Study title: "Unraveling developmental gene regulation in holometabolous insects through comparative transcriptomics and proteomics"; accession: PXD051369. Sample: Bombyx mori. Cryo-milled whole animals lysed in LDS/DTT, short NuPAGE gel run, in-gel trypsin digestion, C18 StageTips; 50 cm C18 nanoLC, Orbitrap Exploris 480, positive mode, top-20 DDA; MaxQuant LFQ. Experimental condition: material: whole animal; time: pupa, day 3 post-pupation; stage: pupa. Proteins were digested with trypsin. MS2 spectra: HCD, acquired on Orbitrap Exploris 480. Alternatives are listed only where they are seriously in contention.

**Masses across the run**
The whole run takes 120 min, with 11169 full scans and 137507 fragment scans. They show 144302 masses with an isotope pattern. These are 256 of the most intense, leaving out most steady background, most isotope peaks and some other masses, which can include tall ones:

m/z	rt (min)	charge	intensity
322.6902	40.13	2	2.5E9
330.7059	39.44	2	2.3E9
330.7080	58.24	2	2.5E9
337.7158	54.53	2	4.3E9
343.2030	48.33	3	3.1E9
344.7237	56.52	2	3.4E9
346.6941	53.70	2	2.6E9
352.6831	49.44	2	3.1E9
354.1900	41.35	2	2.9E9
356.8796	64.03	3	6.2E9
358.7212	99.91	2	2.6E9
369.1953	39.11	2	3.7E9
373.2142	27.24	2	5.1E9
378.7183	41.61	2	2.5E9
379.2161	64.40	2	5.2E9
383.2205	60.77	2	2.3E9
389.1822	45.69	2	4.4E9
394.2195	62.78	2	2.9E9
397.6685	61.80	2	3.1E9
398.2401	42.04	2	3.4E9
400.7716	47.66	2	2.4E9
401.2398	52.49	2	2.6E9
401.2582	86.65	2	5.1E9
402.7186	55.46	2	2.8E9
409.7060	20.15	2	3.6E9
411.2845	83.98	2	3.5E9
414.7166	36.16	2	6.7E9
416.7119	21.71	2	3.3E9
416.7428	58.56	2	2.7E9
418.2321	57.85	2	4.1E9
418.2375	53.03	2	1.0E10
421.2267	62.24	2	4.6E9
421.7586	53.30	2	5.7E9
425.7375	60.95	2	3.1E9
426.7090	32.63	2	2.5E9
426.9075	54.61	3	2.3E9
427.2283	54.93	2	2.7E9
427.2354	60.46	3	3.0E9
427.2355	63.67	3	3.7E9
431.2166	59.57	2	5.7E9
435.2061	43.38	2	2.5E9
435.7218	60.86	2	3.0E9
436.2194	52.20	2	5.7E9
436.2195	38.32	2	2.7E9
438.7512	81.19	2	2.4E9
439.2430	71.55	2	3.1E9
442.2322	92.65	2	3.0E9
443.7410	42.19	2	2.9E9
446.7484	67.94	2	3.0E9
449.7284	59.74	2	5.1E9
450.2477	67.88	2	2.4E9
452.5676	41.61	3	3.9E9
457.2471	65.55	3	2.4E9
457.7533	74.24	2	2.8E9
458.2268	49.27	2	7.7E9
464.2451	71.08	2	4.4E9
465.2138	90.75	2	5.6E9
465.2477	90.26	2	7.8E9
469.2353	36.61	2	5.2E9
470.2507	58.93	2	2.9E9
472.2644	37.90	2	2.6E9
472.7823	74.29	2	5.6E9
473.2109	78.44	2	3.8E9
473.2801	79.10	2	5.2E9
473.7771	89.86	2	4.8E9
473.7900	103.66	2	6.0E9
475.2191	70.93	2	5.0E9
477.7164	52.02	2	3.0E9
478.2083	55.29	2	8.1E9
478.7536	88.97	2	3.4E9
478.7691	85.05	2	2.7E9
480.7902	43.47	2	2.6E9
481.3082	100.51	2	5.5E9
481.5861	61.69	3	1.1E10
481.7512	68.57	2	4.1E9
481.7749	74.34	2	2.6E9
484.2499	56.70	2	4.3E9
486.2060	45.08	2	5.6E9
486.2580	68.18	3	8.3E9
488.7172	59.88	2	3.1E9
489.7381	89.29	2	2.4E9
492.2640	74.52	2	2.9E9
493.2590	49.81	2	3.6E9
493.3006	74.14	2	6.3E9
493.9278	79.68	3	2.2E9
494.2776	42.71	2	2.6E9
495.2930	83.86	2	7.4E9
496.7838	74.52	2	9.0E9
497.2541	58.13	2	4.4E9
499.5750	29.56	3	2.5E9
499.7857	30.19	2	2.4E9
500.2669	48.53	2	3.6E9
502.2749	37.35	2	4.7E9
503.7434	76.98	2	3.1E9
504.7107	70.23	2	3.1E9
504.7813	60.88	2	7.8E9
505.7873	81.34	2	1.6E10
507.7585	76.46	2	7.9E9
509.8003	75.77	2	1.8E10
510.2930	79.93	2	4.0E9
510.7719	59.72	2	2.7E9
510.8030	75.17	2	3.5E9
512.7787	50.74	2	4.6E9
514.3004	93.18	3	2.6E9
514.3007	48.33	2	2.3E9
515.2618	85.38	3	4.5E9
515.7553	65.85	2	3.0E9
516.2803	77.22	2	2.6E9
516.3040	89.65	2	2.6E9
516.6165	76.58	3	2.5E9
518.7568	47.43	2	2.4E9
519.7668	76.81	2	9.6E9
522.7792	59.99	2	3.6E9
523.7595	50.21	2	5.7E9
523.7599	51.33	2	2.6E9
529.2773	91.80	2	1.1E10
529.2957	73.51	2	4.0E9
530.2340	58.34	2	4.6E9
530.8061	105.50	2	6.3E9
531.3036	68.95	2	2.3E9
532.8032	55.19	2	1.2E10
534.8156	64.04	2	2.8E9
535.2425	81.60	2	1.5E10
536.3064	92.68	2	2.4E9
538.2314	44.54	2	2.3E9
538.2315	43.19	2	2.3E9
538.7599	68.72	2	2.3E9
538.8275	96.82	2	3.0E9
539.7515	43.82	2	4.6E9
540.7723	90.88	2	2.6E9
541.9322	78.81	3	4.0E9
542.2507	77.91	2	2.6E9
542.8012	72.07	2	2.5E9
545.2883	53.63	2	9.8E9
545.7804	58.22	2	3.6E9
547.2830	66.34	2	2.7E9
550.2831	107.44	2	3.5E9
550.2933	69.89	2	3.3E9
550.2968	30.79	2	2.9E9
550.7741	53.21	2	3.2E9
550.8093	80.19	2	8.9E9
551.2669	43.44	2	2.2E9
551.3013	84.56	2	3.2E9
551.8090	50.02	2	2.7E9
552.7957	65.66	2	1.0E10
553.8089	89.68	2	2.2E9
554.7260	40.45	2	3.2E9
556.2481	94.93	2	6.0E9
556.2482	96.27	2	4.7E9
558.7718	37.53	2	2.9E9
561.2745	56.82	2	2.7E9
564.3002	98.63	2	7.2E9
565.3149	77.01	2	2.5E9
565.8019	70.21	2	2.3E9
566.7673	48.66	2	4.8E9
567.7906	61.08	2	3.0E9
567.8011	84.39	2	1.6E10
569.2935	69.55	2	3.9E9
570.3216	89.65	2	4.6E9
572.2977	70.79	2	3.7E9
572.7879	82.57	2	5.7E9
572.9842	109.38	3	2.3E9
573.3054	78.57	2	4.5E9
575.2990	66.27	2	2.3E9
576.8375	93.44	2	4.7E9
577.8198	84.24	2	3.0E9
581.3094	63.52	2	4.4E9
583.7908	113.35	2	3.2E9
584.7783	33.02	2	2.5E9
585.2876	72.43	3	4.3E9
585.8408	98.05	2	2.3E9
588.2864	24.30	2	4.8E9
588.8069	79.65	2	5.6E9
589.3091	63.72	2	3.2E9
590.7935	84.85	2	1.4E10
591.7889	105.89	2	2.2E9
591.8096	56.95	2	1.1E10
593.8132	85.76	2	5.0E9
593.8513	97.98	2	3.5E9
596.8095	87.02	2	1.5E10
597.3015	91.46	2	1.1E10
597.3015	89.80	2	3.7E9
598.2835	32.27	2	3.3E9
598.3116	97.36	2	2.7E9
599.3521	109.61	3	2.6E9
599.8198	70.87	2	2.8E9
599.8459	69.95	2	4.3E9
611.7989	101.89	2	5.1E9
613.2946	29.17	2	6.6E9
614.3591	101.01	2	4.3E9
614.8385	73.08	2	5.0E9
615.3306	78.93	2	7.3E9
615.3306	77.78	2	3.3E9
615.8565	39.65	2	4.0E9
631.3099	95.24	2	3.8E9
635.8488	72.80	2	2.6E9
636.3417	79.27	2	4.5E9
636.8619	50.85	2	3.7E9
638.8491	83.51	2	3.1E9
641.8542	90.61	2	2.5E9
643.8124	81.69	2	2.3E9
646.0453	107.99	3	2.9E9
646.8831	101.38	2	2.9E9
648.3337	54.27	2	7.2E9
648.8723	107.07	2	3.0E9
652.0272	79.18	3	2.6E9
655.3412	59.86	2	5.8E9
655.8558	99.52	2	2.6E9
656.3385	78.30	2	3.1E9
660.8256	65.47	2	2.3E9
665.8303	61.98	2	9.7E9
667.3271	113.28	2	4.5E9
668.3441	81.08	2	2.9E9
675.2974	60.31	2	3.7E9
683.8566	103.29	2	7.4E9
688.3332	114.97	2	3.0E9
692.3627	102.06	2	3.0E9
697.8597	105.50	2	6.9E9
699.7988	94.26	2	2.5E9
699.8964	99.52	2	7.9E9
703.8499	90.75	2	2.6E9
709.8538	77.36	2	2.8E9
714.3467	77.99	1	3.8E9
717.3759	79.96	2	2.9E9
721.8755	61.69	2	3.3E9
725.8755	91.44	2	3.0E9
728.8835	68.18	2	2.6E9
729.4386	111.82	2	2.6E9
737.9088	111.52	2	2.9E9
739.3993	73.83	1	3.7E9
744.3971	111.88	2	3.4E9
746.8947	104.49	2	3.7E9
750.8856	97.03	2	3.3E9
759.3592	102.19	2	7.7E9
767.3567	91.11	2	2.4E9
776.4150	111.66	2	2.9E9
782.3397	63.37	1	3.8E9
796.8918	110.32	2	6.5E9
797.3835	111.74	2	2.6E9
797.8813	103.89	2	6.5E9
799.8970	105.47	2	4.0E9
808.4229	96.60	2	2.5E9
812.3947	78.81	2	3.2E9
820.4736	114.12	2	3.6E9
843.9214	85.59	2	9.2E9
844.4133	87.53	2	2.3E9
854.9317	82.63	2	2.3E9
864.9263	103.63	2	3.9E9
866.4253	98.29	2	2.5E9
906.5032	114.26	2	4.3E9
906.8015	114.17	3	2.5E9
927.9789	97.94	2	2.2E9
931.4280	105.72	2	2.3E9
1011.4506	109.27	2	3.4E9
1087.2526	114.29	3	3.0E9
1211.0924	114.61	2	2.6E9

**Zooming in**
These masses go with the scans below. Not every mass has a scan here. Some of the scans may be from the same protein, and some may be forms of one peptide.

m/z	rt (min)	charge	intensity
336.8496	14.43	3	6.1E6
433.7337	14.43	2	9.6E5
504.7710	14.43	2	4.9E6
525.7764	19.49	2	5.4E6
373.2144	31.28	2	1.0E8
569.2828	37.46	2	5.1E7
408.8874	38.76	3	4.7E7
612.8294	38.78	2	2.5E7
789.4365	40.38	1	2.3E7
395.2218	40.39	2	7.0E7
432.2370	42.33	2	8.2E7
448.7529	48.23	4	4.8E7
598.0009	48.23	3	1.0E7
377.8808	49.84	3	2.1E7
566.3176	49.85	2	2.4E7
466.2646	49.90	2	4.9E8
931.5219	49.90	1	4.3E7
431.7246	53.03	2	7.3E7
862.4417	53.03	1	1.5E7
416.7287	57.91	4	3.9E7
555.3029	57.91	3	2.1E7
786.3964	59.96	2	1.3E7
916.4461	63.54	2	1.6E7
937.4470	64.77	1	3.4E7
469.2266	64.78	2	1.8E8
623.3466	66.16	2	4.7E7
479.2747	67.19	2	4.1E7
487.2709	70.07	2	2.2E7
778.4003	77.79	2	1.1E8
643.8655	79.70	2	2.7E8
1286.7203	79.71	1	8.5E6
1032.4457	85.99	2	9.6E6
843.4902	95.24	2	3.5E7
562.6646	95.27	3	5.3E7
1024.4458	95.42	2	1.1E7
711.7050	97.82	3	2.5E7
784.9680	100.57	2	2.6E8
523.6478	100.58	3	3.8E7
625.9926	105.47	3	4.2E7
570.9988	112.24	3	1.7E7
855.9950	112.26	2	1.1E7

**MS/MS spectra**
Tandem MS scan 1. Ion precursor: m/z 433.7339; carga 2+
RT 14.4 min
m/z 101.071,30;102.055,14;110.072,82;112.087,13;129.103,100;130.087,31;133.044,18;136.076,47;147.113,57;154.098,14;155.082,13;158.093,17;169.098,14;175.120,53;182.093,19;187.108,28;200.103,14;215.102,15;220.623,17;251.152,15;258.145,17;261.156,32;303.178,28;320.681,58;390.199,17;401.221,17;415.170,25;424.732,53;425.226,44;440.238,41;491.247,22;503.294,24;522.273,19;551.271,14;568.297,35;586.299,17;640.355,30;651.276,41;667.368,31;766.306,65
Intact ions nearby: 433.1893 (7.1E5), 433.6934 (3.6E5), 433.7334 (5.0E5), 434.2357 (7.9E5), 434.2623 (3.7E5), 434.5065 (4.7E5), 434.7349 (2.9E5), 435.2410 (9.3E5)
Suggested sequence: QAVQHGAR
Estimated confidence: very strong, 99%
Source protein: Perilipin (692833, Q2F665)
Annotation:
imm H 110.072
precursor-H2O++ 424.732
y1 175.120
precursor-NH3++ 425.226
y4 440.238
y5 568.297
y6 667.368
a1 101.071
y3 303.178
b2-H2O 182.093
y4++ 220.623
y1-NH3 158.093
y5-NH3 551.271
b2 200.103
imm R-NH3 112.087

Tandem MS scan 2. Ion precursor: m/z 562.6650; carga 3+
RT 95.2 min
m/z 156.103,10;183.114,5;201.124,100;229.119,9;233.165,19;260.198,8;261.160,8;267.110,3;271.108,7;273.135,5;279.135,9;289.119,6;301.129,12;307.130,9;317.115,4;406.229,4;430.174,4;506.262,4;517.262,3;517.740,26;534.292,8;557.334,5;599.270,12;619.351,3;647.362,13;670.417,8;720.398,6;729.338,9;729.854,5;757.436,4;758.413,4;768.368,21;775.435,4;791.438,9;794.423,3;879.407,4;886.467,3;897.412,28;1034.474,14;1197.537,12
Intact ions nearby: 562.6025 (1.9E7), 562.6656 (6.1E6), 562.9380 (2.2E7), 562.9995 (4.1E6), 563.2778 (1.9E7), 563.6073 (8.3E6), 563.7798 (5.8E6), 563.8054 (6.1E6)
Suggested sequence: SKLEVLLQQLQATSK
Estimated confidence: strong, 90%
Source protein: Perilipin (692833, Q2F665)
Annotation:
b6 670.417
y5 534.292
b5 557.334
y4 406.229
y7 775.435
y7-NH3 758.413
y8-NH3 886.467
y5-NH3 517.262

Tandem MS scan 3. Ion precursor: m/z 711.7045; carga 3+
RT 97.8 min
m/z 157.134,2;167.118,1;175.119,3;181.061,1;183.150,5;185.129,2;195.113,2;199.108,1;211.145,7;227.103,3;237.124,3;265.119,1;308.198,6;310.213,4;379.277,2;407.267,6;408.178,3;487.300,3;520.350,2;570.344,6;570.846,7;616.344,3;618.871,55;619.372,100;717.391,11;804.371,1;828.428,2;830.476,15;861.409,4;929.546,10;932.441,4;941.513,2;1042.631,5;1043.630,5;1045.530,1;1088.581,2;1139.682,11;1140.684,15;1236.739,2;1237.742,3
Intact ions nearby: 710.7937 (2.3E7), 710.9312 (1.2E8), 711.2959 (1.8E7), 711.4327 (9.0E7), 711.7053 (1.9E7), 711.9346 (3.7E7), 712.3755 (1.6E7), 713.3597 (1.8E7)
Suggested sequence: TYLEHLAIFLAGNEEREK
Estimated confidence: strong, 90%
Source protein: Perilipin (692833, Q2F665)
Annotation:
y8 932.441
y7 861.409
a2 237.124
b8 941.513
b9 1088.581
b7 828.428
b2 265.119
y9 1045.530
Probably co-isolated: LAPPLVITEAQIR (2+, m/z 710.93): y1 175.119, b2 185.129, y4 487.300, y5 616.344, y6 717.391, y7 830.476, y8 929.546, y9 1042.631, y10 1139.682, y11 1236.739

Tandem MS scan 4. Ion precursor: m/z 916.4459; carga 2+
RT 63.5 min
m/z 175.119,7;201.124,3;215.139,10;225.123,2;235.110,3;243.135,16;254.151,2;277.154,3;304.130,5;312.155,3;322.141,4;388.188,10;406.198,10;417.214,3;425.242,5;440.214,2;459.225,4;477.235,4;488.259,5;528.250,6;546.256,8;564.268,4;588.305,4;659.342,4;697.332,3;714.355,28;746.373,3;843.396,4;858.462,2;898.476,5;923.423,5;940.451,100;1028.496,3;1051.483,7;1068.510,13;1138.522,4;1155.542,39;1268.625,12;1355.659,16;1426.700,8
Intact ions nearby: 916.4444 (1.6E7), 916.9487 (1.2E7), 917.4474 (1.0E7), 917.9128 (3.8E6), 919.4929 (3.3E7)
Suggested sequence: ELYASLSQPEPENQAR
Estimated confidence: very strong, 99%
Source protein: Perilipin (692833, Q2F665)
Annotation:
y8 940.451
y10 1155.542
y6 714.355
y12 1355.659
b2 243.135
y9 1068.510
y11 1268.625
a2 215.139
b3 406.198
b3-H2O 388.188
b5-H2O 546.256
y13 1426.700
y9-NH3 1051.483
y1 175.119
internal YAS-H2O 304.130
y4 488.259
y8-NH3 923.423
b4 477.235
b4-H2O 459.225
b6-H2O 659.342
b5 564.268
y10-NH3 1138.522
y7 843.396
internal YAS 322.141
internal YA 235.110
y6-NH3 697.332
internal SL 201.124
b7-H2O 746.373
internal LY 277.154
b2-H2O 225.123

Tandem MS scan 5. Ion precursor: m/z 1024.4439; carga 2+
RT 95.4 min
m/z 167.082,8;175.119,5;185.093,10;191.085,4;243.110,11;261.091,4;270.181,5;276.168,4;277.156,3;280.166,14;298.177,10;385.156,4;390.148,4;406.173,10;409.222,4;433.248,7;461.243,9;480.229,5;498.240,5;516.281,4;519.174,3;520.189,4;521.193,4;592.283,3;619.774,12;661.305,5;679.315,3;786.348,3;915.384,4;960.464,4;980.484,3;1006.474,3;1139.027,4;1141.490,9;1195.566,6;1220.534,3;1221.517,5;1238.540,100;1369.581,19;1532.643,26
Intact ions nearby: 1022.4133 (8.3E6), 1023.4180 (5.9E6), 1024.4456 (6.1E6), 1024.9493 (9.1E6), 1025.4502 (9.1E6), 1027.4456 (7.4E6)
Suggested sequence: SMPSIYMPPEEMYSETR
Estimated confidence: very strong, 98%
Source protein: Perilipin (692833, Q2F665)
Annotation:
y10 1238.540
y12 1532.643
y11 1369.581
internal PSI-H2O 280.166
y10++ 619.774
internal PS 185.093
internal PSI 298.177
internal PSIY 461.243
y9 1141.490
internal PS-H2O 167.082
y10-NH3 1221.517
b6-H2O 661.305
y1 175.119
b5-H2O 498.240
b4-H2O 385.156
y2 276.168
internal EM 261.091
a2 191.085
y7 915.384
internal PSIYM 592.283
b6 679.315
y6 786.348
y10-H2O 1220.534
internal IY 277.156

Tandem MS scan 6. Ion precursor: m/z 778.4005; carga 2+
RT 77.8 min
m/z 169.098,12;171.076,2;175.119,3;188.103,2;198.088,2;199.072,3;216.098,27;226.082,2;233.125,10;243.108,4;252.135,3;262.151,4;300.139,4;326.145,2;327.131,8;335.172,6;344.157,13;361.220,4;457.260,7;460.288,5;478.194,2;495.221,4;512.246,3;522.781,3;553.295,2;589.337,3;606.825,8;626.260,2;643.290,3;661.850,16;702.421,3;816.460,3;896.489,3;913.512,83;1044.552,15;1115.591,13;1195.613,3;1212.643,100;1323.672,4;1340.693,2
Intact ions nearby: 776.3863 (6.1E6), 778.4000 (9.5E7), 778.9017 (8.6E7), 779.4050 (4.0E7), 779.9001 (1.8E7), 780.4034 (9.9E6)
Suggested sequence: TNQPAMPNLEVVSR
Estimated confidence: very strong, 99%
Source protein: Perilipin (692833, Q2F665)
Annotation:
y11 1212.643
y8 913.512
b2 216.098
y12-H2O++ 661.850
y9 1044.552
b3 344.157
y10 1115.591
internal PA 169.098
y11++ 606.825
b3-NH3 327.131
y8++ 457.260
y4 460.288
internal NQ 243.108
internal PAM 300.139
b5-NH3 495.221
y2 262.151
y3 361.220
y12-NH3 1323.672
b2-NH3 199.072
b5 512.246
y1 175.119
y5 589.337
y9++ 522.781
y6 702.421
y7 816.460
y11-NH3 1195.613
b6 643.290
y8-NH3 896.489
a2 188.103
b2-H2O 198.088
b3-H2O 326.145
y12 1340.693
b6-NH3 626.260

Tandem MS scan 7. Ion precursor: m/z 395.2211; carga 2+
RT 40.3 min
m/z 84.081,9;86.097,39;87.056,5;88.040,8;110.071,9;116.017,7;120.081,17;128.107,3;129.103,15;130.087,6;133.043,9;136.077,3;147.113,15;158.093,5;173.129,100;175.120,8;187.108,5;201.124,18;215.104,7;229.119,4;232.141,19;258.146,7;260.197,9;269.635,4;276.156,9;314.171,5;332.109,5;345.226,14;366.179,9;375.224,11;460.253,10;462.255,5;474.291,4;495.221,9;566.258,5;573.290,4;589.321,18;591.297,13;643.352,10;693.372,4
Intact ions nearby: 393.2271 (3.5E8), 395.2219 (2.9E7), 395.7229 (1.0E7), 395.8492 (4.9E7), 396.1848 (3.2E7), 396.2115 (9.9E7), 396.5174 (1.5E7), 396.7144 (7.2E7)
Suggested sequence: SLDVVEK
Estimated confidence: strong, 95%
Source protein: Perilipin (692833, Q2F665)
Annotation:
a2 173.129
imm L/I 86.097
b2 201.124
y5 589.321
y1 147.113
y1-H2O 129.103
y3 375.224
y2 276.156
imm K-NH3 84.081
imm D 88.040
internal DV 215.104
y2-H2O 258.146
y1-NH3 130.087
internal DVV 314.171
internal DV-CO 187.108
y4 474.291
Probably co-isolated: DLHEAC(cam)DLGR (3+, m/z 395.85): y1 175.120, b2 229.119, y2 232.141, y3 345.226, b3 366.179, y4 460.253, b4 495.221, b5 566.258

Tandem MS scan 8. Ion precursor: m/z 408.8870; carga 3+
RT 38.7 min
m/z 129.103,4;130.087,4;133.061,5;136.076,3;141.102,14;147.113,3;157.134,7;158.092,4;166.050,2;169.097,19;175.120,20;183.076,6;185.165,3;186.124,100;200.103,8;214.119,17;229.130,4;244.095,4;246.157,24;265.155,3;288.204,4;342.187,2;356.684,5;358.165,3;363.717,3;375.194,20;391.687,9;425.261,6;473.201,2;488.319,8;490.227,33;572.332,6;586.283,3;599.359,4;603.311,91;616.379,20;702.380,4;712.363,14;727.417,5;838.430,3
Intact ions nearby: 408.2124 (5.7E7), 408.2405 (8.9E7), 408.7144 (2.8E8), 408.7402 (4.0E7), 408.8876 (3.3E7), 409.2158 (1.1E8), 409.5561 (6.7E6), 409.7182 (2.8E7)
Suggested sequence: ALTTADKYVDK
Estimated confidence: weak, 60%
Source protein: Perilipin (692833, Q2F665), if the peptide is right
Annotation:
y6-H2O++ 375.194
a2 157.134
y1-NH3 130.087
y1-H2O 129.103
y7 838.430
imm Y 136.076
y1 147.113
b7-H2O++ 342.187

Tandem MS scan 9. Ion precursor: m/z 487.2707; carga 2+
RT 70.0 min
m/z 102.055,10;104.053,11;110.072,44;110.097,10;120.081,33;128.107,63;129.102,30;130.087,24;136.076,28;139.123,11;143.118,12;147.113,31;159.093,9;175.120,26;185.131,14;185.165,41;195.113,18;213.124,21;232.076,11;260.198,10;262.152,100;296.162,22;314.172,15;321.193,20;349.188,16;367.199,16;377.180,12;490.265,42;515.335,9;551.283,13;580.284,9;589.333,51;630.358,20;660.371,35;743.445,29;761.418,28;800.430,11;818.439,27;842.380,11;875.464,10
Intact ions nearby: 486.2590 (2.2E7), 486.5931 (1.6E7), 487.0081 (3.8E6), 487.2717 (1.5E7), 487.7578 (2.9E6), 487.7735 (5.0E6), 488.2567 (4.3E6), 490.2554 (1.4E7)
Suggested sequence: (ac)-LGTAVLDSR
Estimated confidence: strong, 90%
Source protein: Perilipin (692833, Q2F665)
Annotation:
y2 262.152
a1 128.107
y5 589.333
y4 490.265
y6 660.371
y7 761.418
y8 818.439
y1 175.120
b3-H2O 296.162
b2 213.124
b2-H2O 195.113
b4-H2O 367.199
b3 314.172
a2 185.131
y3 377.180
y8-H2O 800.430

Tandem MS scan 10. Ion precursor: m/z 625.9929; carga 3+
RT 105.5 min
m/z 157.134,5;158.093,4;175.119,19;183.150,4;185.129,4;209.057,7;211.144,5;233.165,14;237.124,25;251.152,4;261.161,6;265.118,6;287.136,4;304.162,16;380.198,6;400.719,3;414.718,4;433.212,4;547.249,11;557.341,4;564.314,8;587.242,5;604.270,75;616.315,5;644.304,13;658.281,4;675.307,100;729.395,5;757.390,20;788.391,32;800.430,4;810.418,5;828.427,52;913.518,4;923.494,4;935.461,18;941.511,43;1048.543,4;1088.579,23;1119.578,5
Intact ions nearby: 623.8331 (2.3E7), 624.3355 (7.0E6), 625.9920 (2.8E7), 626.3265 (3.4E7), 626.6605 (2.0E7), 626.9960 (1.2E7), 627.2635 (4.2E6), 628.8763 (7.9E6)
Against scan 3, the neutral mass is about 257.13 Da lighter. The peaks in common include scan 3's b2, b7, b8 and b9. Moved by the same mass: scan 3's y7 to 604.270 (y5 here), y8 to 675.307 (y6 here), y9 to 788.391 (y7 here).
Suggested sequence: TYLEHLAIFLAGNEER
Estimated confidence: very strong, 99%
Source protein: Perilipin (692833, Q2F665)
Annotation:
y6 675.307
y5 604.270
b7 828.427
b8 941.511
y7 788.391
a2 237.124
b9 1088.579
b6 757.390
y1 175.119
y8 935.461
y2 304.162
internal IF-CO 233.165
b5 644.304
y4 547.249
b2 265.118
internal IF 261.161
internal LA-CO 157.134
a6 729.395
y5-NH3 587.242
b7-H2O 810.418
y10 1119.578
a5 616.315
b8-H2O 923.494
y6-NH3 658.281
internal LA 185.129
y1-NH3 158.093
internal HL 251.152
y2-NH3 287.136
a8 913.518
a7 800.430
y9 1048.543
b7++ 414.718

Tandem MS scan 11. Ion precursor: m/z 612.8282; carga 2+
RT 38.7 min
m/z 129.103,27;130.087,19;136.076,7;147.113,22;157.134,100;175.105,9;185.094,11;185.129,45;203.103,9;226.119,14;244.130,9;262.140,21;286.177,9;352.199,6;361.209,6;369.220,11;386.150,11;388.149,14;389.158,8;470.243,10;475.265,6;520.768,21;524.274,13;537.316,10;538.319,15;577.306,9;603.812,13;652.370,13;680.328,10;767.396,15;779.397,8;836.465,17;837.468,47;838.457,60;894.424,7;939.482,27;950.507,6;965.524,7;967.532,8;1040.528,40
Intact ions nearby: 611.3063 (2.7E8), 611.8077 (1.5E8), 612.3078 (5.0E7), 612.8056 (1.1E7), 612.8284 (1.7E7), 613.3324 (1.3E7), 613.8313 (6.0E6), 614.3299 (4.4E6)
Suggested sequence: ALTTADKYVDK
Estimated confidence: very strong, 99%
Source protein: Perilipin (692833, Q2F665)
Annotation:
a2 157.134
b2 185.129
y9 1040.528
y1-H2O 129.103
y8 939.482
y1 147.113
y9++ 520.768
y2 262.140
y1-NH3 130.087
y6 767.396
y5 652.370
y4 524.274
internal TT-H2O 185.094
y8++ 470.243
b3 286.177
y2-H2O 244.130
y10++ 577.306
internal TT 203.103
imm Y 136.076
y3 361.209

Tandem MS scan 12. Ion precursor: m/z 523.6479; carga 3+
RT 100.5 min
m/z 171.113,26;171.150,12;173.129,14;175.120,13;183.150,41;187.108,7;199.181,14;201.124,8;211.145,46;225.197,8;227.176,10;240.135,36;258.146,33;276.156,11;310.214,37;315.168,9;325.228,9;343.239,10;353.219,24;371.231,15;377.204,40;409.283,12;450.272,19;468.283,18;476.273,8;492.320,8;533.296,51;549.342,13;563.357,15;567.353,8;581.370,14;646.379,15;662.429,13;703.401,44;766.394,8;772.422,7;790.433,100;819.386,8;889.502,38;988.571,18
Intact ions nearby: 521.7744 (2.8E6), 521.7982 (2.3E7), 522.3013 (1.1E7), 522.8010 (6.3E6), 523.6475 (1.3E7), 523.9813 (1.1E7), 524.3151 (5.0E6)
Suggested sequence: VASIPIVVSGIGVTEK
Estimated confidence: very strong, 99%
Source protein: Perilipin (692833, Q2F665)
Annotation:
y8 790.433
y5 533.296
internal IP 211.145
y7 703.401
internal IP-CO 183.150
y3 377.204
y9 889.502
internal PIV 310.214
b3-H2O 240.135
b3 258.146
b2 171.113
b4-H2O 353.219
b5-H2O 450.272
y10 988.571
b5 468.283
b4 371.231
y6 646.379
b6-H2O 563.357
b6 581.370
internal SI-CO 173.129
b7-H2O 662.429
internal PIVV 409.283
y2 276.156
internal SGIG 315.168
internal SI 201.124
y4 476.273
y8-H2O 772.422
internal VS 187.108

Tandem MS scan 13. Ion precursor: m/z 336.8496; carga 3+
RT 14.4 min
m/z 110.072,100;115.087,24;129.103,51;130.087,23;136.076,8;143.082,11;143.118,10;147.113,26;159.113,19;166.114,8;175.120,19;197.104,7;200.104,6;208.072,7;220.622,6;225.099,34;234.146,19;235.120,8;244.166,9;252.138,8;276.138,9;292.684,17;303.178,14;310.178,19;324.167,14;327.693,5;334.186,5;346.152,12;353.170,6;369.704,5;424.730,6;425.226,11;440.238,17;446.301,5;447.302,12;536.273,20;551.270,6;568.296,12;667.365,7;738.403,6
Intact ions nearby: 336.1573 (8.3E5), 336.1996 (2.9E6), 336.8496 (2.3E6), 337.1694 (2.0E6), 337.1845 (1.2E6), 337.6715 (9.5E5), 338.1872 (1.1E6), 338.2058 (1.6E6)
Compared with scan 1, this peptide measures about 142.07 Da heavier. The two peak together, so the shorter may have broken off the longer in the ion source. The peaks in common include scan 1's y1, y3, y4, y4++, y5 and y6.
Suggested sequence: AAQAVQHGAR
Estimated confidence: very strong, 99%
Source protein: Perilipin (692833, Q2F665)
Annotation:
imm H 110.072
a2 115.087
y1 175.120
y4 440.238
y3 303.178
b4-H2O 324.167
y5 568.296
b2 143.082
y8-NH3++ 425.226
y5-NH3++ 276.138
y6 667.365
y7 738.403
internal AQ 200.104
y4++ 220.622
y5-NH3 551.270
y7++ 369.704
y6++ 334.186

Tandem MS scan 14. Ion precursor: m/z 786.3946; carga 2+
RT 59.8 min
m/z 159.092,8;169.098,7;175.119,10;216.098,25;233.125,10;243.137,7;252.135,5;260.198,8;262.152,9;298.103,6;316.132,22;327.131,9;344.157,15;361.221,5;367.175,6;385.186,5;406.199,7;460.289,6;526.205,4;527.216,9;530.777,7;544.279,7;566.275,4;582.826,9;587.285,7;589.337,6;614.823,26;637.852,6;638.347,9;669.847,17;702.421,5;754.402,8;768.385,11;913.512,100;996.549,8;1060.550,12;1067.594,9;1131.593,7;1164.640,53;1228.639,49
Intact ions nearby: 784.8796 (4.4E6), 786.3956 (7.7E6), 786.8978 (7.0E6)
Compared with scan 6, this peptide measures about 15.99 Da heavier. Shared peaks include scan 6's b3, y1, y2, y3, y4, y5, y6 and y8. Moved by the same mass, divided by the ion's charge: scan 6's y9 to 1060.550, y9++ to 530.777, y10 to 1131.593, y11 to 1228.639, y11++ to 614.823.
Suggested sequence: TNQPAM(ox)PNLEVVSR
Estimated confidence: very strong, 99%
Source protein: Perilipin (692833, Q2F665)
Annotation:
y8 913.512
y11-CH4SO 1164.640
y11 1228.639
y11++ 614.823
b2 216.098
internal PAM(ox) 316.132
y12-H2O++ 669.847
b3 344.157
y9 1060.550
y1 175.119
y11-CH4SO++ 582.826
y2 262.152
b3-NH3 327.131
y10-CH4SO 1067.594
precursor-CH4SO++ 754.402
y9-CH4SO 996.549
y10 1131.593
internal PA 169.098
internal LE 243.137
y9++ 530.777
y5 589.337
y4 460.289
y3 361.221
y6 702.421

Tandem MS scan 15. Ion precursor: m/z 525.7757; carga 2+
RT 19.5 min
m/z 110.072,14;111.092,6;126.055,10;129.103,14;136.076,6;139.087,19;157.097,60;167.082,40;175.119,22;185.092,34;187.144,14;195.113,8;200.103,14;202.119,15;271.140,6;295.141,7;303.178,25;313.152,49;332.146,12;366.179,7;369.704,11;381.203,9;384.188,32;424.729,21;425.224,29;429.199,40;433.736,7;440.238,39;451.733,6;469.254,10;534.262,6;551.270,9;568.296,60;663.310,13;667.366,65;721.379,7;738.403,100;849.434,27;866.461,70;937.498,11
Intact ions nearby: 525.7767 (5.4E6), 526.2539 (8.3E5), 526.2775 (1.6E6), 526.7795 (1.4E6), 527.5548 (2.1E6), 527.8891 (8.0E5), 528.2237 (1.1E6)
Compared with scan 13, the neutral mass is about 42.01 Da heavier. Shared peaks include scan 13's y1, y3, y4, y5, y6, y7 and y7++. Moved by the same mass: that scan's b2 to 185.092.
Suggested sequence: (ac)-AAQAVQHGAR
Estimated confidence: strong, 85%
Source protein: Perilipin (692833, Q2F665)
Annotation:
y7 738.403
y8 866.461
y6 667.366
y5 568.296
a2 157.097
b3 313.152
b2-H2O 167.082
y4 440.238
b2 185.092
b4 384.188
y8-NH3++ 425.224
y8-NH3 849.434
y3 303.178
y1 175.119
internal AQ 200.103
imm H 110.072
y9 937.498
y7++ 369.704
y9++ 469.254
y5-NH3 551.270
b3-H2O 295.141
y7-NH3 721.379
y8++ 433.736
b4-H2O 366.179
internal AQA 271.140

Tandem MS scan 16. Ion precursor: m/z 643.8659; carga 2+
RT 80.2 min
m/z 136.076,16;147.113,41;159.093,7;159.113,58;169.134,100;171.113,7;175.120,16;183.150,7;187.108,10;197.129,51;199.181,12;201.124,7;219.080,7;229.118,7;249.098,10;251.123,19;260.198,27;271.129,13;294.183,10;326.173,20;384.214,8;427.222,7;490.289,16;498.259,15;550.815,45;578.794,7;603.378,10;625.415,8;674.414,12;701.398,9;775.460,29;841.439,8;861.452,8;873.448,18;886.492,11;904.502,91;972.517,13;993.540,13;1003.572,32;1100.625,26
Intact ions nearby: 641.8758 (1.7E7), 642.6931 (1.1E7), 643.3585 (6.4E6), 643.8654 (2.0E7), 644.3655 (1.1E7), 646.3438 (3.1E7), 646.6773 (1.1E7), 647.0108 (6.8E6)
Suggested sequence: SVPVETAITEIK
Estimated confidence: very strong, 99%
Source protein: Perilipin (692833, Q2F665)
Annotation:
internal VP-CO 169.134
y8 904.502
a2 159.113
internal VP 197.129
y10++ 550.815
y1 147.113
y9 1003.572
y7 775.460
y2 260.198
y10 1100.625
internal PVE 326.173
y4 490.289
internal PVETA 498.259
y6 674.414
y8-H2O 886.492
b2 187.108
y5 603.378
internal VE-CO 201.124
internal PVET 427.222
internal VE 229.118

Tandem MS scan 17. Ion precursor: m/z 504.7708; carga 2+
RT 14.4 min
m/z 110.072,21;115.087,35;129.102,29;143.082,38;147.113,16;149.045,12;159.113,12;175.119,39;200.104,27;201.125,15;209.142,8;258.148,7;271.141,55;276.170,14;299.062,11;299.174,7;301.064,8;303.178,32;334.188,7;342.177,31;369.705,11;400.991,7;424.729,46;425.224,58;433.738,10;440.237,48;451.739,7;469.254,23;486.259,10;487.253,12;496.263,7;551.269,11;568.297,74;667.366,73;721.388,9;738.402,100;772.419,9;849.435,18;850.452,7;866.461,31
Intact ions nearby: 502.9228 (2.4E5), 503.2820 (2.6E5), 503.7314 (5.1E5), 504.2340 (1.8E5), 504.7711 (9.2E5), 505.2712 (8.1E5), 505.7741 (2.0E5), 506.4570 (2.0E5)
The same neutral mass as scan 13, at another charge and at about the same time. The peaks in common include that scan's y1, y3, y4, y5, y6, y6++, y7 and y7++.
Suggested sequence: AAQAVQHGAR
Estimated confidence: very strong, 99%
Source protein: Perilipin (692833, Q2F665)
Annotation:
y7 738.402
y5 568.297
y6 667.366
y8-NH3++ 425.224
b3 271.141
y4 440.237
y1 175.119
b2 143.082
a2 115.087
y3 303.178
y8 866.461
b4 342.177
internal AQ 200.104
y9++ 469.254
imm H 110.072
y8-NH3 849.435
y7++ 369.705
y5-NH3 551.269
y8++ 433.738
y6++ 334.188
internal QAV 299.174
precursor-NH3++ 496.263

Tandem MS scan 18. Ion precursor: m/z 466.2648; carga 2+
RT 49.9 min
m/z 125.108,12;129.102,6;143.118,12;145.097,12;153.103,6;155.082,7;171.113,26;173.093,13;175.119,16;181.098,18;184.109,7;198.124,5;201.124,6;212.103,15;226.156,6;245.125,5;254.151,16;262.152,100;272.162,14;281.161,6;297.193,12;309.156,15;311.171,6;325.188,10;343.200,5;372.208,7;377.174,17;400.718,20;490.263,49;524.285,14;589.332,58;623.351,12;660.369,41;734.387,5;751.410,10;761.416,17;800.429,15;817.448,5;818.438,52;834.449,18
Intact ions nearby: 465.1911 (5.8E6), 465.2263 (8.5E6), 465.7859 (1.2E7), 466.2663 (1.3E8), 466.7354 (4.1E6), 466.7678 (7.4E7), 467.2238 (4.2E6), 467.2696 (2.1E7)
Relative to scan 9, this peptide measures about 42.01 Da lighter. Recurring here: that scan's y1, y2, y4, y5, y6, y7 and y8. Shifted by that mass: scan 9's b2 to 171.113, b3 to 272.162.
Suggested sequence: LGTAVLDSR
Estimated confidence: very strong, 99%
Source protein: Perilipin (692833, Q2F665)
Annotation:
y2 262.152
y5 589.332
y8 818.438
y4 490.263
y6 660.369
b2 171.113
y8-H2O++ 400.718
y7 761.416
b3-H2O 254.151
y1 175.119
y8-H2O 800.429
b3 272.162
internal TA 173.093
internal TA-CO 145.097
a2 143.118
b4-H2O 325.188
internal TA-H2O 155.082
y7-H2O++ 372.208
b2-H2O 153.103
b4 343.200
y2-NH3 245.125

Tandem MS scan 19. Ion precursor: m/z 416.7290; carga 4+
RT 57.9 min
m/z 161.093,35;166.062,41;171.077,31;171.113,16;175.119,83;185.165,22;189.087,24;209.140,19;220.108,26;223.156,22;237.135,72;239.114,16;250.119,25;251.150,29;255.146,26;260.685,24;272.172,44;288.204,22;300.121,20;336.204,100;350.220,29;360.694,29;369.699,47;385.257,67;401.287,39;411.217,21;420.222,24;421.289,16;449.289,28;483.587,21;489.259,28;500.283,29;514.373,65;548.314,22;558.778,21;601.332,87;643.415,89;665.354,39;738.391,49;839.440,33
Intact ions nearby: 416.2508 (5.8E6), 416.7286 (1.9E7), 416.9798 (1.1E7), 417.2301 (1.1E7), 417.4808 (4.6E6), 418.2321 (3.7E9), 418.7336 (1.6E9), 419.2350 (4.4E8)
Suggested sequence: VVHLVNYTHTDLPR
Estimated confidence: very strong, 99%
Source protein: Perilipin (692833, Q2F665)
Annotation:
b3 336.204
y5 601.332
y1 175.119
internal VH 237.135
y3 385.257
y6 738.391
y6++ 369.699
y2 272.172
y7 839.440
internal VHL 350.220
y4 500.283
internal HL 251.150
y6-H2O++ 360.694
b4 449.289
y12+++ 489.259
y2-NH3 255.146
y7++ 420.222
internal HL-CO 223.156
y9++ 558.778
y7-H2O++ 411.217
internal VH-CO 209.140
internal TH 239.114

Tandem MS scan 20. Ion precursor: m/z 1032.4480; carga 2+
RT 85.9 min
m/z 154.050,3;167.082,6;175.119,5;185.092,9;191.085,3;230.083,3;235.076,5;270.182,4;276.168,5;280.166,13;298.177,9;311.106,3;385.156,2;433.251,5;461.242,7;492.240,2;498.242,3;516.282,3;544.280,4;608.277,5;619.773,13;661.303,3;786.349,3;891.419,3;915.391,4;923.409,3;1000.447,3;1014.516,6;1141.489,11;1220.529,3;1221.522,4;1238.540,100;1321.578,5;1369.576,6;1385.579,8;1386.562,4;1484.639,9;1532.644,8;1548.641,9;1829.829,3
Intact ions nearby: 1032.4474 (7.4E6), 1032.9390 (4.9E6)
Relative to scan 5, the neutral mass is about 16.01 Da heavier. Shared peaks include scan 5's y1, y2, y6, y7, y9, y10 and y10++. Shifted by that mass: scan 5's y11 to 1385.579, y12 to 1548.641.
Suggested sequence: SMPSIYM(ox)PPEEMYSETR
Estimated confidence: very strong, 98%
Source protein: Perilipin (692833, Q2F665)
Annotation:
y10 1238.540
y10++ 619.773
internal PSI-H2O 280.166
y9 1141.489
internal PS 185.092
y12 1548.641
y12-CH4SO 1484.639
internal PSI 298.177
y11 1385.579
internal PSIY 461.242
internal PS-H2O 167.082
y2 276.168
y11-CH4SO 1321.578
y1 175.119
internal PSIYM(ox) 608.277
y10-NH3 1221.522
y7 915.391
b8 923.409
precursor-CH4SO++ 1000.447
internal YM(ox) 311.106
y6 786.349
a2 191.085
b5-H2O 498.242
y10-H2O 1220.529
b6-H2O 661.303
b4-H2O 385.156
y4 492.240

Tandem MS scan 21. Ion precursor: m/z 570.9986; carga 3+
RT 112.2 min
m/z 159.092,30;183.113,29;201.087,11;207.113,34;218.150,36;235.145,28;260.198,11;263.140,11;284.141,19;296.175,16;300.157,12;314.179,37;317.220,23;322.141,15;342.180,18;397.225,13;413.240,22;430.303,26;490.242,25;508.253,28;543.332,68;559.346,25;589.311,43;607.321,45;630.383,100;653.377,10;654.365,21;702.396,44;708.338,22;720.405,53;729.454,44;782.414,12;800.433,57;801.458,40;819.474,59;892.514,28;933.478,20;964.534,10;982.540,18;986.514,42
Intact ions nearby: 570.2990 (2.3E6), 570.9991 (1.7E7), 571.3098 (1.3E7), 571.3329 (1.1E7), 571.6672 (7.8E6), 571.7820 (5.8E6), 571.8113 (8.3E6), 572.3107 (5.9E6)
Suggested sequence: EQIHVLVYVAELVAK
Estimated confidence: very strong, 99%
Source protein: Perilipin (692833, Q2F665)
Annotation:
y6 630.383
b7 819.474
b6 720.405
b5 607.321
b6-H2O 702.396
y7 729.454
b5-H2O 589.311
b7-H2O 801.458
y2 218.150
y8 892.514
internal VY-CO 235.145
b4 508.253
y4 430.303
b4-H2O 490.242
y5 559.346
y3 317.220
internal VAEL 413.240
b8 982.540
internal VAE 300.157
internal VY 263.140
internal AE 201.087
b8-H2O 964.534

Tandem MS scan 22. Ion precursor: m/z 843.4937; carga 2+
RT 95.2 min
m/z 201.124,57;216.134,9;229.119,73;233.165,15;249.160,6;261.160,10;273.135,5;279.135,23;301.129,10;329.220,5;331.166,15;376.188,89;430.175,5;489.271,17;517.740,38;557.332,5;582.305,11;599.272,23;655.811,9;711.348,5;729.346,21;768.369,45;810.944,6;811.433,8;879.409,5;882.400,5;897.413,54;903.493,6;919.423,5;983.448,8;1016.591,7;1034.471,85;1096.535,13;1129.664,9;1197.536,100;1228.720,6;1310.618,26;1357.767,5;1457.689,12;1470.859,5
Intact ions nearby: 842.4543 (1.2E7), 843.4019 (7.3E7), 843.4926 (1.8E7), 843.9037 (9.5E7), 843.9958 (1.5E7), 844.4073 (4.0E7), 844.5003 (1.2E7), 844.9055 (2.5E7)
Suggested sequence: SKLEVLLQQLQATSK
Estimated confidence: strong, 90%
Source protein: Perilipin (692833, Q2F665)
Annotation:
y10 1129.664
b2 216.134
y11 1228.720
y8 903.493
y13 1470.859
b5 557.332
y12 1357.767
b3 329.220

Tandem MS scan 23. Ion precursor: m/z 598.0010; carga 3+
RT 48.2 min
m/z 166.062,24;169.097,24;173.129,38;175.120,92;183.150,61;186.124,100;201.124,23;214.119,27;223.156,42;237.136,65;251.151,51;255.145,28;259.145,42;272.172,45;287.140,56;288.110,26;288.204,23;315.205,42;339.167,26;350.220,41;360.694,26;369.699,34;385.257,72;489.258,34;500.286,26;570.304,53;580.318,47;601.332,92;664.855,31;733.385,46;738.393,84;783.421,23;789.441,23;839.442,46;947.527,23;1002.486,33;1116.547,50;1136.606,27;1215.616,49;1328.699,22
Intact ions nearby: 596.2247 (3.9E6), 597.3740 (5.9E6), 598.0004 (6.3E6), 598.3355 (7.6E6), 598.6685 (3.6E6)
Compared with scan 19, this peptide measures about 128.09 Da heavier. Shared peaks include that scan's y2, y3, y4, y5, y6, y6++, y7 and y12+++.
Suggested sequence: KVVHLVNYTHTDLPR
Estimated confidence: very strong, 99%
Source protein: Perilipin (692833, Q2F665)
Annotation:
internal VN-CO 186.124
y1 175.120
y5 601.332
y6 738.393
y3 385.257
internal VH 237.136
internal HL 251.151
y9 1116.547
y10 1215.616
y7 839.442
y12++ 733.385
y2 272.172
internal HL-CO 223.156
internal VHL 350.220
y12+++ 489.258
y6++ 369.699
y11++ 664.855
y2-NH3 255.145
internal VN 214.119
y6-H2O++ 360.694
y4 500.286
y11 1328.699

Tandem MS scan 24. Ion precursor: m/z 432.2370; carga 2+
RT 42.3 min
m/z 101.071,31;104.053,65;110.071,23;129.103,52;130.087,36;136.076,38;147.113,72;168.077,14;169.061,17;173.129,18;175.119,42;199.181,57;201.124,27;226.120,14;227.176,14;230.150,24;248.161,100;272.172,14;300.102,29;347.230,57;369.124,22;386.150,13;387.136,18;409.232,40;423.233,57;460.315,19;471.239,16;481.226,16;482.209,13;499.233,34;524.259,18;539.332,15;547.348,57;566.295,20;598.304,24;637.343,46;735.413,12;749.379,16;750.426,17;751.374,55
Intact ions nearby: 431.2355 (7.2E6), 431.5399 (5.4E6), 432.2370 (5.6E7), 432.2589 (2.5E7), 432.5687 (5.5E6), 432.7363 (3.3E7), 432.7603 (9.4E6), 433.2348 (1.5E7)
Suggested sequence: QGMSIVTK
Estimated confidence: very strong, 99%
Source protein: Perilipin (692833, Q2F665)
Annotation:
y2 248.161
y1 147.113
imm M 104.053
precursor-H2O++ 423.233
y5 547.348
y3 347.230
y1-H2O 129.103
y1-NH3 130.087
b5-H2O 499.233
a1 101.071
b3-NH3 300.102
internal SI 201.124
b6-H2O 598.304
y2-H2O 230.150
y4 460.315
internal SI-CO 173.129
b4-NH3 387.136
b2-NH3 169.061
b2-H2O 168.077
b4-H2O 386.150
y7 735.413

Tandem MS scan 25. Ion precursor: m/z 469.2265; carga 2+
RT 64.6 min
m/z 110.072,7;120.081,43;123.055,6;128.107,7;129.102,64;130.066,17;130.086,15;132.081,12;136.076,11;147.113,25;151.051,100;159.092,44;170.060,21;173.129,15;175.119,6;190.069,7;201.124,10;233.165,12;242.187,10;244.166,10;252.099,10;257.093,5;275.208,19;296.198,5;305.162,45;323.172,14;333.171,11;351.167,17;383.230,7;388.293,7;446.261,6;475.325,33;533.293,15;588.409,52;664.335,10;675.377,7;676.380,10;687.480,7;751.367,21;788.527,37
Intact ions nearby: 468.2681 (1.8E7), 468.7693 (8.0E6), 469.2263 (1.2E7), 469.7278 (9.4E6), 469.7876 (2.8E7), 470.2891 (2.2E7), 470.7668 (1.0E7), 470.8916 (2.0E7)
Suggested sequence: WSMSLGEK
Estimated confidence: very strong, 99%
Source protein: Perilipin (692833, Q2F665)
Annotation:
y1-H2O 129.102
imm W 159.092
y1 147.113
y7 751.367
y5 533.293
y1-NH3 130.086
y6 664.335
y4 446.261

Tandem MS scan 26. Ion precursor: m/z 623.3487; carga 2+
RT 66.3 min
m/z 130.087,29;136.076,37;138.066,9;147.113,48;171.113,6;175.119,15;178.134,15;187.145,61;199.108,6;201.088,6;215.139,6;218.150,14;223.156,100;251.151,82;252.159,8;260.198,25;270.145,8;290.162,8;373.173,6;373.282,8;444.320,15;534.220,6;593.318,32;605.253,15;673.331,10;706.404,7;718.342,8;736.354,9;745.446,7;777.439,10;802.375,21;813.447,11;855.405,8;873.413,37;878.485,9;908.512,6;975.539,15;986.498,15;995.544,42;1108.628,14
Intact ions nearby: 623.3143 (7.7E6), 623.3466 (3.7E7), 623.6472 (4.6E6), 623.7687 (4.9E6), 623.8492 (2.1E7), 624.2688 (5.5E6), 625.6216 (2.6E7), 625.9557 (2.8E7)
Suggested sequence: HLSYTAEALLK
Estimated confidence: very strong, 99%
Source protein: Perilipin (692833, Q2F665)
Annotation:
a2 223.156
b2 251.151
y1 147.113
y9 995.544
imm Y 136.076
b8 873.413
y1-NH3 130.087
y2 260.198
b7 802.375
b9 986.498
y4 444.320
y10 1108.628
b6 673.331
y3 373.282
b8-H2O 855.405
y7 745.446
y8 908.512
internal TAEA 373.173
internal AE 201.088

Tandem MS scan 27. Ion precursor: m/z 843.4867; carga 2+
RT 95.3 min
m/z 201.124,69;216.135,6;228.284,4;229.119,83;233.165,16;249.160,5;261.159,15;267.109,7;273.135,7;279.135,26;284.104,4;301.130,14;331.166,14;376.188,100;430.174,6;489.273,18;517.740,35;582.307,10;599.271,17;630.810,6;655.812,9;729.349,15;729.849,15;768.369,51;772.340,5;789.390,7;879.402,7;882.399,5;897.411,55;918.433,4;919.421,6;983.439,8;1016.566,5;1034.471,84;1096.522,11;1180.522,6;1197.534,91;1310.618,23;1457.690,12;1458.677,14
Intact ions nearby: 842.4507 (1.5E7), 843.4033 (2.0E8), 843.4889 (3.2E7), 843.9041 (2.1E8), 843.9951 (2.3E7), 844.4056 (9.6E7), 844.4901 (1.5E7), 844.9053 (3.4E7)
Suggested sequence: SKLEVLLQQLQATSK
Estimated confidence: weak, 40%
Other possibilities: SKLENIFAAGGPQLLK (very weak, 20%)
Source protein: Perilipin (692833, Q2F665), if the peptide is right
Annotation, assuming the first:
b2 216.135
y9 1016.566

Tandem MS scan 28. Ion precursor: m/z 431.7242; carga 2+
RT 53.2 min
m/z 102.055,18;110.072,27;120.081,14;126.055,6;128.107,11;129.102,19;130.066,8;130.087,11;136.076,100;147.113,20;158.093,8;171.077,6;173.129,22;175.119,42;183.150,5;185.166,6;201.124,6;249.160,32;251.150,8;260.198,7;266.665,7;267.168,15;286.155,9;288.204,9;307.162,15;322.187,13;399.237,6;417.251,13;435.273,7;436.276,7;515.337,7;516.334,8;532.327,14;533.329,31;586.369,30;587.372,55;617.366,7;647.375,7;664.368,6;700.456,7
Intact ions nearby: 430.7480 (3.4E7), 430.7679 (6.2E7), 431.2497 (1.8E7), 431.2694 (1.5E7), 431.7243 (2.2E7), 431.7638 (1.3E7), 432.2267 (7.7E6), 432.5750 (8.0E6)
Suggested sequence: ESNPLFR
Estimated confidence: strong, 95%
Source protein: Perilipin (692833, Q2F665)
Annotation:
y1 175.119
a1 102.055
y4 532.327
imm F 120.081
y2 322.187
y1-NH3 158.093
y4++ 266.665
y3 435.273

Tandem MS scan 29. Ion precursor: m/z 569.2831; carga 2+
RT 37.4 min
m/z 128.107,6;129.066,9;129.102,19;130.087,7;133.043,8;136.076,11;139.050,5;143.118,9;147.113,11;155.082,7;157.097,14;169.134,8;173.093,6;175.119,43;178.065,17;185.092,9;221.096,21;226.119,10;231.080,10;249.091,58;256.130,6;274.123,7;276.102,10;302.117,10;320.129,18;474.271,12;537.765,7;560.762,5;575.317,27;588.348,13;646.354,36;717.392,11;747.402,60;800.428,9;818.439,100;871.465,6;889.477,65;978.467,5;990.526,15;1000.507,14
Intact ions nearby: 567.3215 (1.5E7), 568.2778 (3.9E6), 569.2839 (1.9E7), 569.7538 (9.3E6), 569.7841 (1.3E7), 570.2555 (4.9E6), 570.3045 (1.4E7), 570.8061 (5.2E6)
Suggested sequence: M(ox)TAATATALDR
Estimated confidence: very strong, 99%
Source protein: Perilipin (692833, Q2F665)
Annotation:
y8 818.439
y9 889.477
y7 747.402
b2 249.091
y1 175.119
y6 646.354
y5 575.317
a2 221.096
b3 320.129
y10 990.526
y4 474.271
b3-H2O 302.117
b2-H2O 231.080
b2-CH4SO 185.092
y8-H2O 800.428
internal TA-H2O 155.082
internal TA 173.093
y9-H2O 871.465
b3-CH4SO 256.130

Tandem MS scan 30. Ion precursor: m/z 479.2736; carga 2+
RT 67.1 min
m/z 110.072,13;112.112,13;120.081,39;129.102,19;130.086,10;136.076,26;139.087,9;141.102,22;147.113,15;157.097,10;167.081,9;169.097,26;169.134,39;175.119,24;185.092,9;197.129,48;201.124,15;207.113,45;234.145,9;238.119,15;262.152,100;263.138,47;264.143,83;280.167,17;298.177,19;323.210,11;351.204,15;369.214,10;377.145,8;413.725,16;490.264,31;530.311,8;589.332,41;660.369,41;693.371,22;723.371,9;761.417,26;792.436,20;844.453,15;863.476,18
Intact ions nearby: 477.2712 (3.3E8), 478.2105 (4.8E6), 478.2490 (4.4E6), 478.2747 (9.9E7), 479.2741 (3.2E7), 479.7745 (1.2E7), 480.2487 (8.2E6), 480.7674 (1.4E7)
Against scan 18, the neutral mass is about 26.02 Da heavier. Recurring here: that scan's y1, y2, y4, y5, y6 and y7. Shifted by that mass: that scan's b2 to 197.129, b3 to 298.177, b4 to 369.214.
Suggested sequence: (+26)-LGTAVLDSR
Estimated confidence: moderate, 65%
Source protein: Perilipin (692833, Q2F665), if the peptide is right
Annotation:
y2 262.152
b2 197.129
y5 589.332
y6 660.369
a2 169.134
y4 490.264
y7 761.417
y1 175.119
b3 298.177
b3-H2O 280.167
b4-H2O 351.204
a1 112.112
b4 369.214

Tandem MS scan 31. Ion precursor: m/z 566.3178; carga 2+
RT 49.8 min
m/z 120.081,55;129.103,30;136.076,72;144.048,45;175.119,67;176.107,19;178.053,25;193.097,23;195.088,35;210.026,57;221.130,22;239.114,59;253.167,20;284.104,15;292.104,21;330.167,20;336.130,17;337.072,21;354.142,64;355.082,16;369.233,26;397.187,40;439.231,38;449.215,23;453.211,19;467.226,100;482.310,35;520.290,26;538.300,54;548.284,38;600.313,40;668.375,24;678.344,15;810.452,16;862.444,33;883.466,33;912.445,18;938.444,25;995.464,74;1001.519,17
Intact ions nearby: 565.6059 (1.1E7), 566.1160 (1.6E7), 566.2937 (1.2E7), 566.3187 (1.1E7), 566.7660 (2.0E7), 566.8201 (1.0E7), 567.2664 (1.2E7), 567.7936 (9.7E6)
Suggested sequence: IRESNPLFR
Estimated confidence: very strong, 98%
Source protein: Perilipin (692833, Q2F665)
Annotation:
y1 175.119
imm F 120.081
b5 600.313
y7 862.444
b2-NH3 253.167
y8-NH3 1001.519
b7 810.452

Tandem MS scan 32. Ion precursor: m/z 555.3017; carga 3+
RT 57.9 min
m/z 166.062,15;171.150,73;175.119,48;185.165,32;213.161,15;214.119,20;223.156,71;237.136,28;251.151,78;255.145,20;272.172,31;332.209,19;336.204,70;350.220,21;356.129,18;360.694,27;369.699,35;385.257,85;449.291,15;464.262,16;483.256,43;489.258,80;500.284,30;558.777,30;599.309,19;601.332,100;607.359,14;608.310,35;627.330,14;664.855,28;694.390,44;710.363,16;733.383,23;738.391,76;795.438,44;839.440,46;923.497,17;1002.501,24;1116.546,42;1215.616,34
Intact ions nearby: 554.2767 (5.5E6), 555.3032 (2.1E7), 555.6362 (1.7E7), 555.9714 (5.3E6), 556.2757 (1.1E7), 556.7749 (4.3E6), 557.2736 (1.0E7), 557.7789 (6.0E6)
The same neutral mass as scan 19, at another charge and at about the same time. Recurring here: scan 19's y3, y4, y5, y6, y6++, y7, y9++ and y12+++.
Suggested sequence: VVHLVNYTHTDLPR
Estimated confidence: very strong, 99%
Source protein: Perilipin (692833, Q2F665)
Annotation:
y5 601.332
y3 385.257
y12+++ 489.258
internal HL 251.151
y6 738.391
a2 171.150
internal HL-CO 223.156
b3 336.204
y1 175.119
y7 839.440
y4-NH3 483.256
y9 1116.546
y10++ 608.310
y6++ 369.699
y10 1215.616
internal LV-CO 185.165
y2 272.172
y9++ 558.777
y4 500.284
y11++ 664.855
internal VH 237.136
y6-H2O++ 360.694
y8 1002.501
y12++ 733.383
internal VHL 350.220
y2-NH3 255.145
internal VN 214.119
y10-H2O++ 599.309
internal HLVN 464.262
b4 449.291
internal LV 213.161

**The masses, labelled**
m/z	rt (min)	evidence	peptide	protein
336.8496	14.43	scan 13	AAQAVQHGAR	Perilipin (Q2F665)
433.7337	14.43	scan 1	QAVQHGAR	Perilipin (Q2F665)
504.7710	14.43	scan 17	AAQAVQHGAR	Perilipin (Q2F665)
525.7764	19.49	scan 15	(ac)-AAQAVQHGAR	Perilipin (Q2F665)
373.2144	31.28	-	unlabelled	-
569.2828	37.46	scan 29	M(ox)TAATATALDR	Perilipin (Q2F665)
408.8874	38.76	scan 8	ALTTADKYVDK (uncertain)	Perilipin (Q2F665), if the peptide is right
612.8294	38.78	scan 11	ALTTADKYVDK	Perilipin (Q2F665)
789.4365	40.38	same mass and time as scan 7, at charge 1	SLDVVEK	Perilipin (Q2F665)
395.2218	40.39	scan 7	SLDVVEK	Perilipin (Q2F665)
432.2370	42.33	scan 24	QGMSIVTK	Perilipin (Q2F665)
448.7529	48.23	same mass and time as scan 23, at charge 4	KVVHLVNYTHTDLPR	Perilipin (Q2F665)
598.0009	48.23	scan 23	KVVHLVNYTHTDLPR	Perilipin (Q2F665)
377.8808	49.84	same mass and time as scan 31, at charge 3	IRESNPLFR	Perilipin (Q2F665)
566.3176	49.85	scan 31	IRESNPLFR	Perilipin (Q2F665)
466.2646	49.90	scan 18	LGTAVLDSR	Perilipin (Q2F665)
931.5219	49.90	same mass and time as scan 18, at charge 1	LGTAVLDSR	Perilipin (Q2F665)
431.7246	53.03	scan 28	ESNPLFR	Perilipin (Q2F665)
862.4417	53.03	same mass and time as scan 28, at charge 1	ESNPLFR	Perilipin (Q2F665)
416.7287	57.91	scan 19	VVHLVNYTHTDLPR	Perilipin (Q2F665)
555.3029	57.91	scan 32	VVHLVNYTHTDLPR	Perilipin (Q2F665)
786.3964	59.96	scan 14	TNQPAM(ox)PNLEVVSR	Perilipin (Q2F665)
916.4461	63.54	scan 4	ELYASLSQPEPENQAR	Perilipin (Q2F665)
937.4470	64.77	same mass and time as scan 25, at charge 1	WSMSLGEK	Perilipin (Q2F665)
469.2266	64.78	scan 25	WSMSLGEK	Perilipin (Q2F665)
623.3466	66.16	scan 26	HLSYTAEALLK	Perilipin (Q2F665)
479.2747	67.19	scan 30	(+26)-LGTAVLDSR (uncertain)	Perilipin (Q2F665), if the peptide is right
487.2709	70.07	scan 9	(ac)-LGTAVLDSR	Perilipin (Q2F665)
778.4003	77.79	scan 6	TNQPAMPNLEVVSR	Perilipin (Q2F665)
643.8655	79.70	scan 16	SVPVETAITEIK	Perilipin (Q2F665)
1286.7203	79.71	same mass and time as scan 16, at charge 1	SVPVETAITEIK	Perilipin (Q2F665)
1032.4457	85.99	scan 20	SMPSIYM(ox)PPEEMYSETR	Perilipin (Q2F665)
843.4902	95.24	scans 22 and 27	SKLEVLLQQLQATSK	Perilipin (Q2F665)
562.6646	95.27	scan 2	SKLEVLLQQLQATSK	Perilipin (Q2F665)
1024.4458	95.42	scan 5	SMPSIYMPPEEMYSETR	Perilipin (Q2F665)
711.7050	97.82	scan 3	TYLEHLAIFLAGNEEREK	Perilipin (Q2F665)
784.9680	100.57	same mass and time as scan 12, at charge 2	VASIPIVVSGIGVTEK	Perilipin (Q2F665)
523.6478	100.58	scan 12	VASIPIVVSGIGVTEK	Perilipin (Q2F665)
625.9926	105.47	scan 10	TYLEHLAIFLAGNEER	Perilipin (Q2F665)
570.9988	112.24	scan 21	EQIHVLVYVAELVAK	Perilipin (Q2F665)
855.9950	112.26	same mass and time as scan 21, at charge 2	EQIHVLVYVAELVAK	Perilipin (Q2F665)

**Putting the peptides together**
- Scans 1, 2, 3, 4, 5, 6, 7, 9, 10, 11, 12, 13, 14, 15, 16, 17, 18, 19, 20, 21, 22, 23, 24, 25, 26, 28, 29, 31 and 32: 22 peptides of Perilipin (692833, Q2F665). These scans cover residues 4-33, 38-54, 84-107, 120-150, 180-189, 211-225, 236-251, 269-283, 287-317 and 321-353 of its 373 residues. Scans 8, 27 and 30 may belong here too.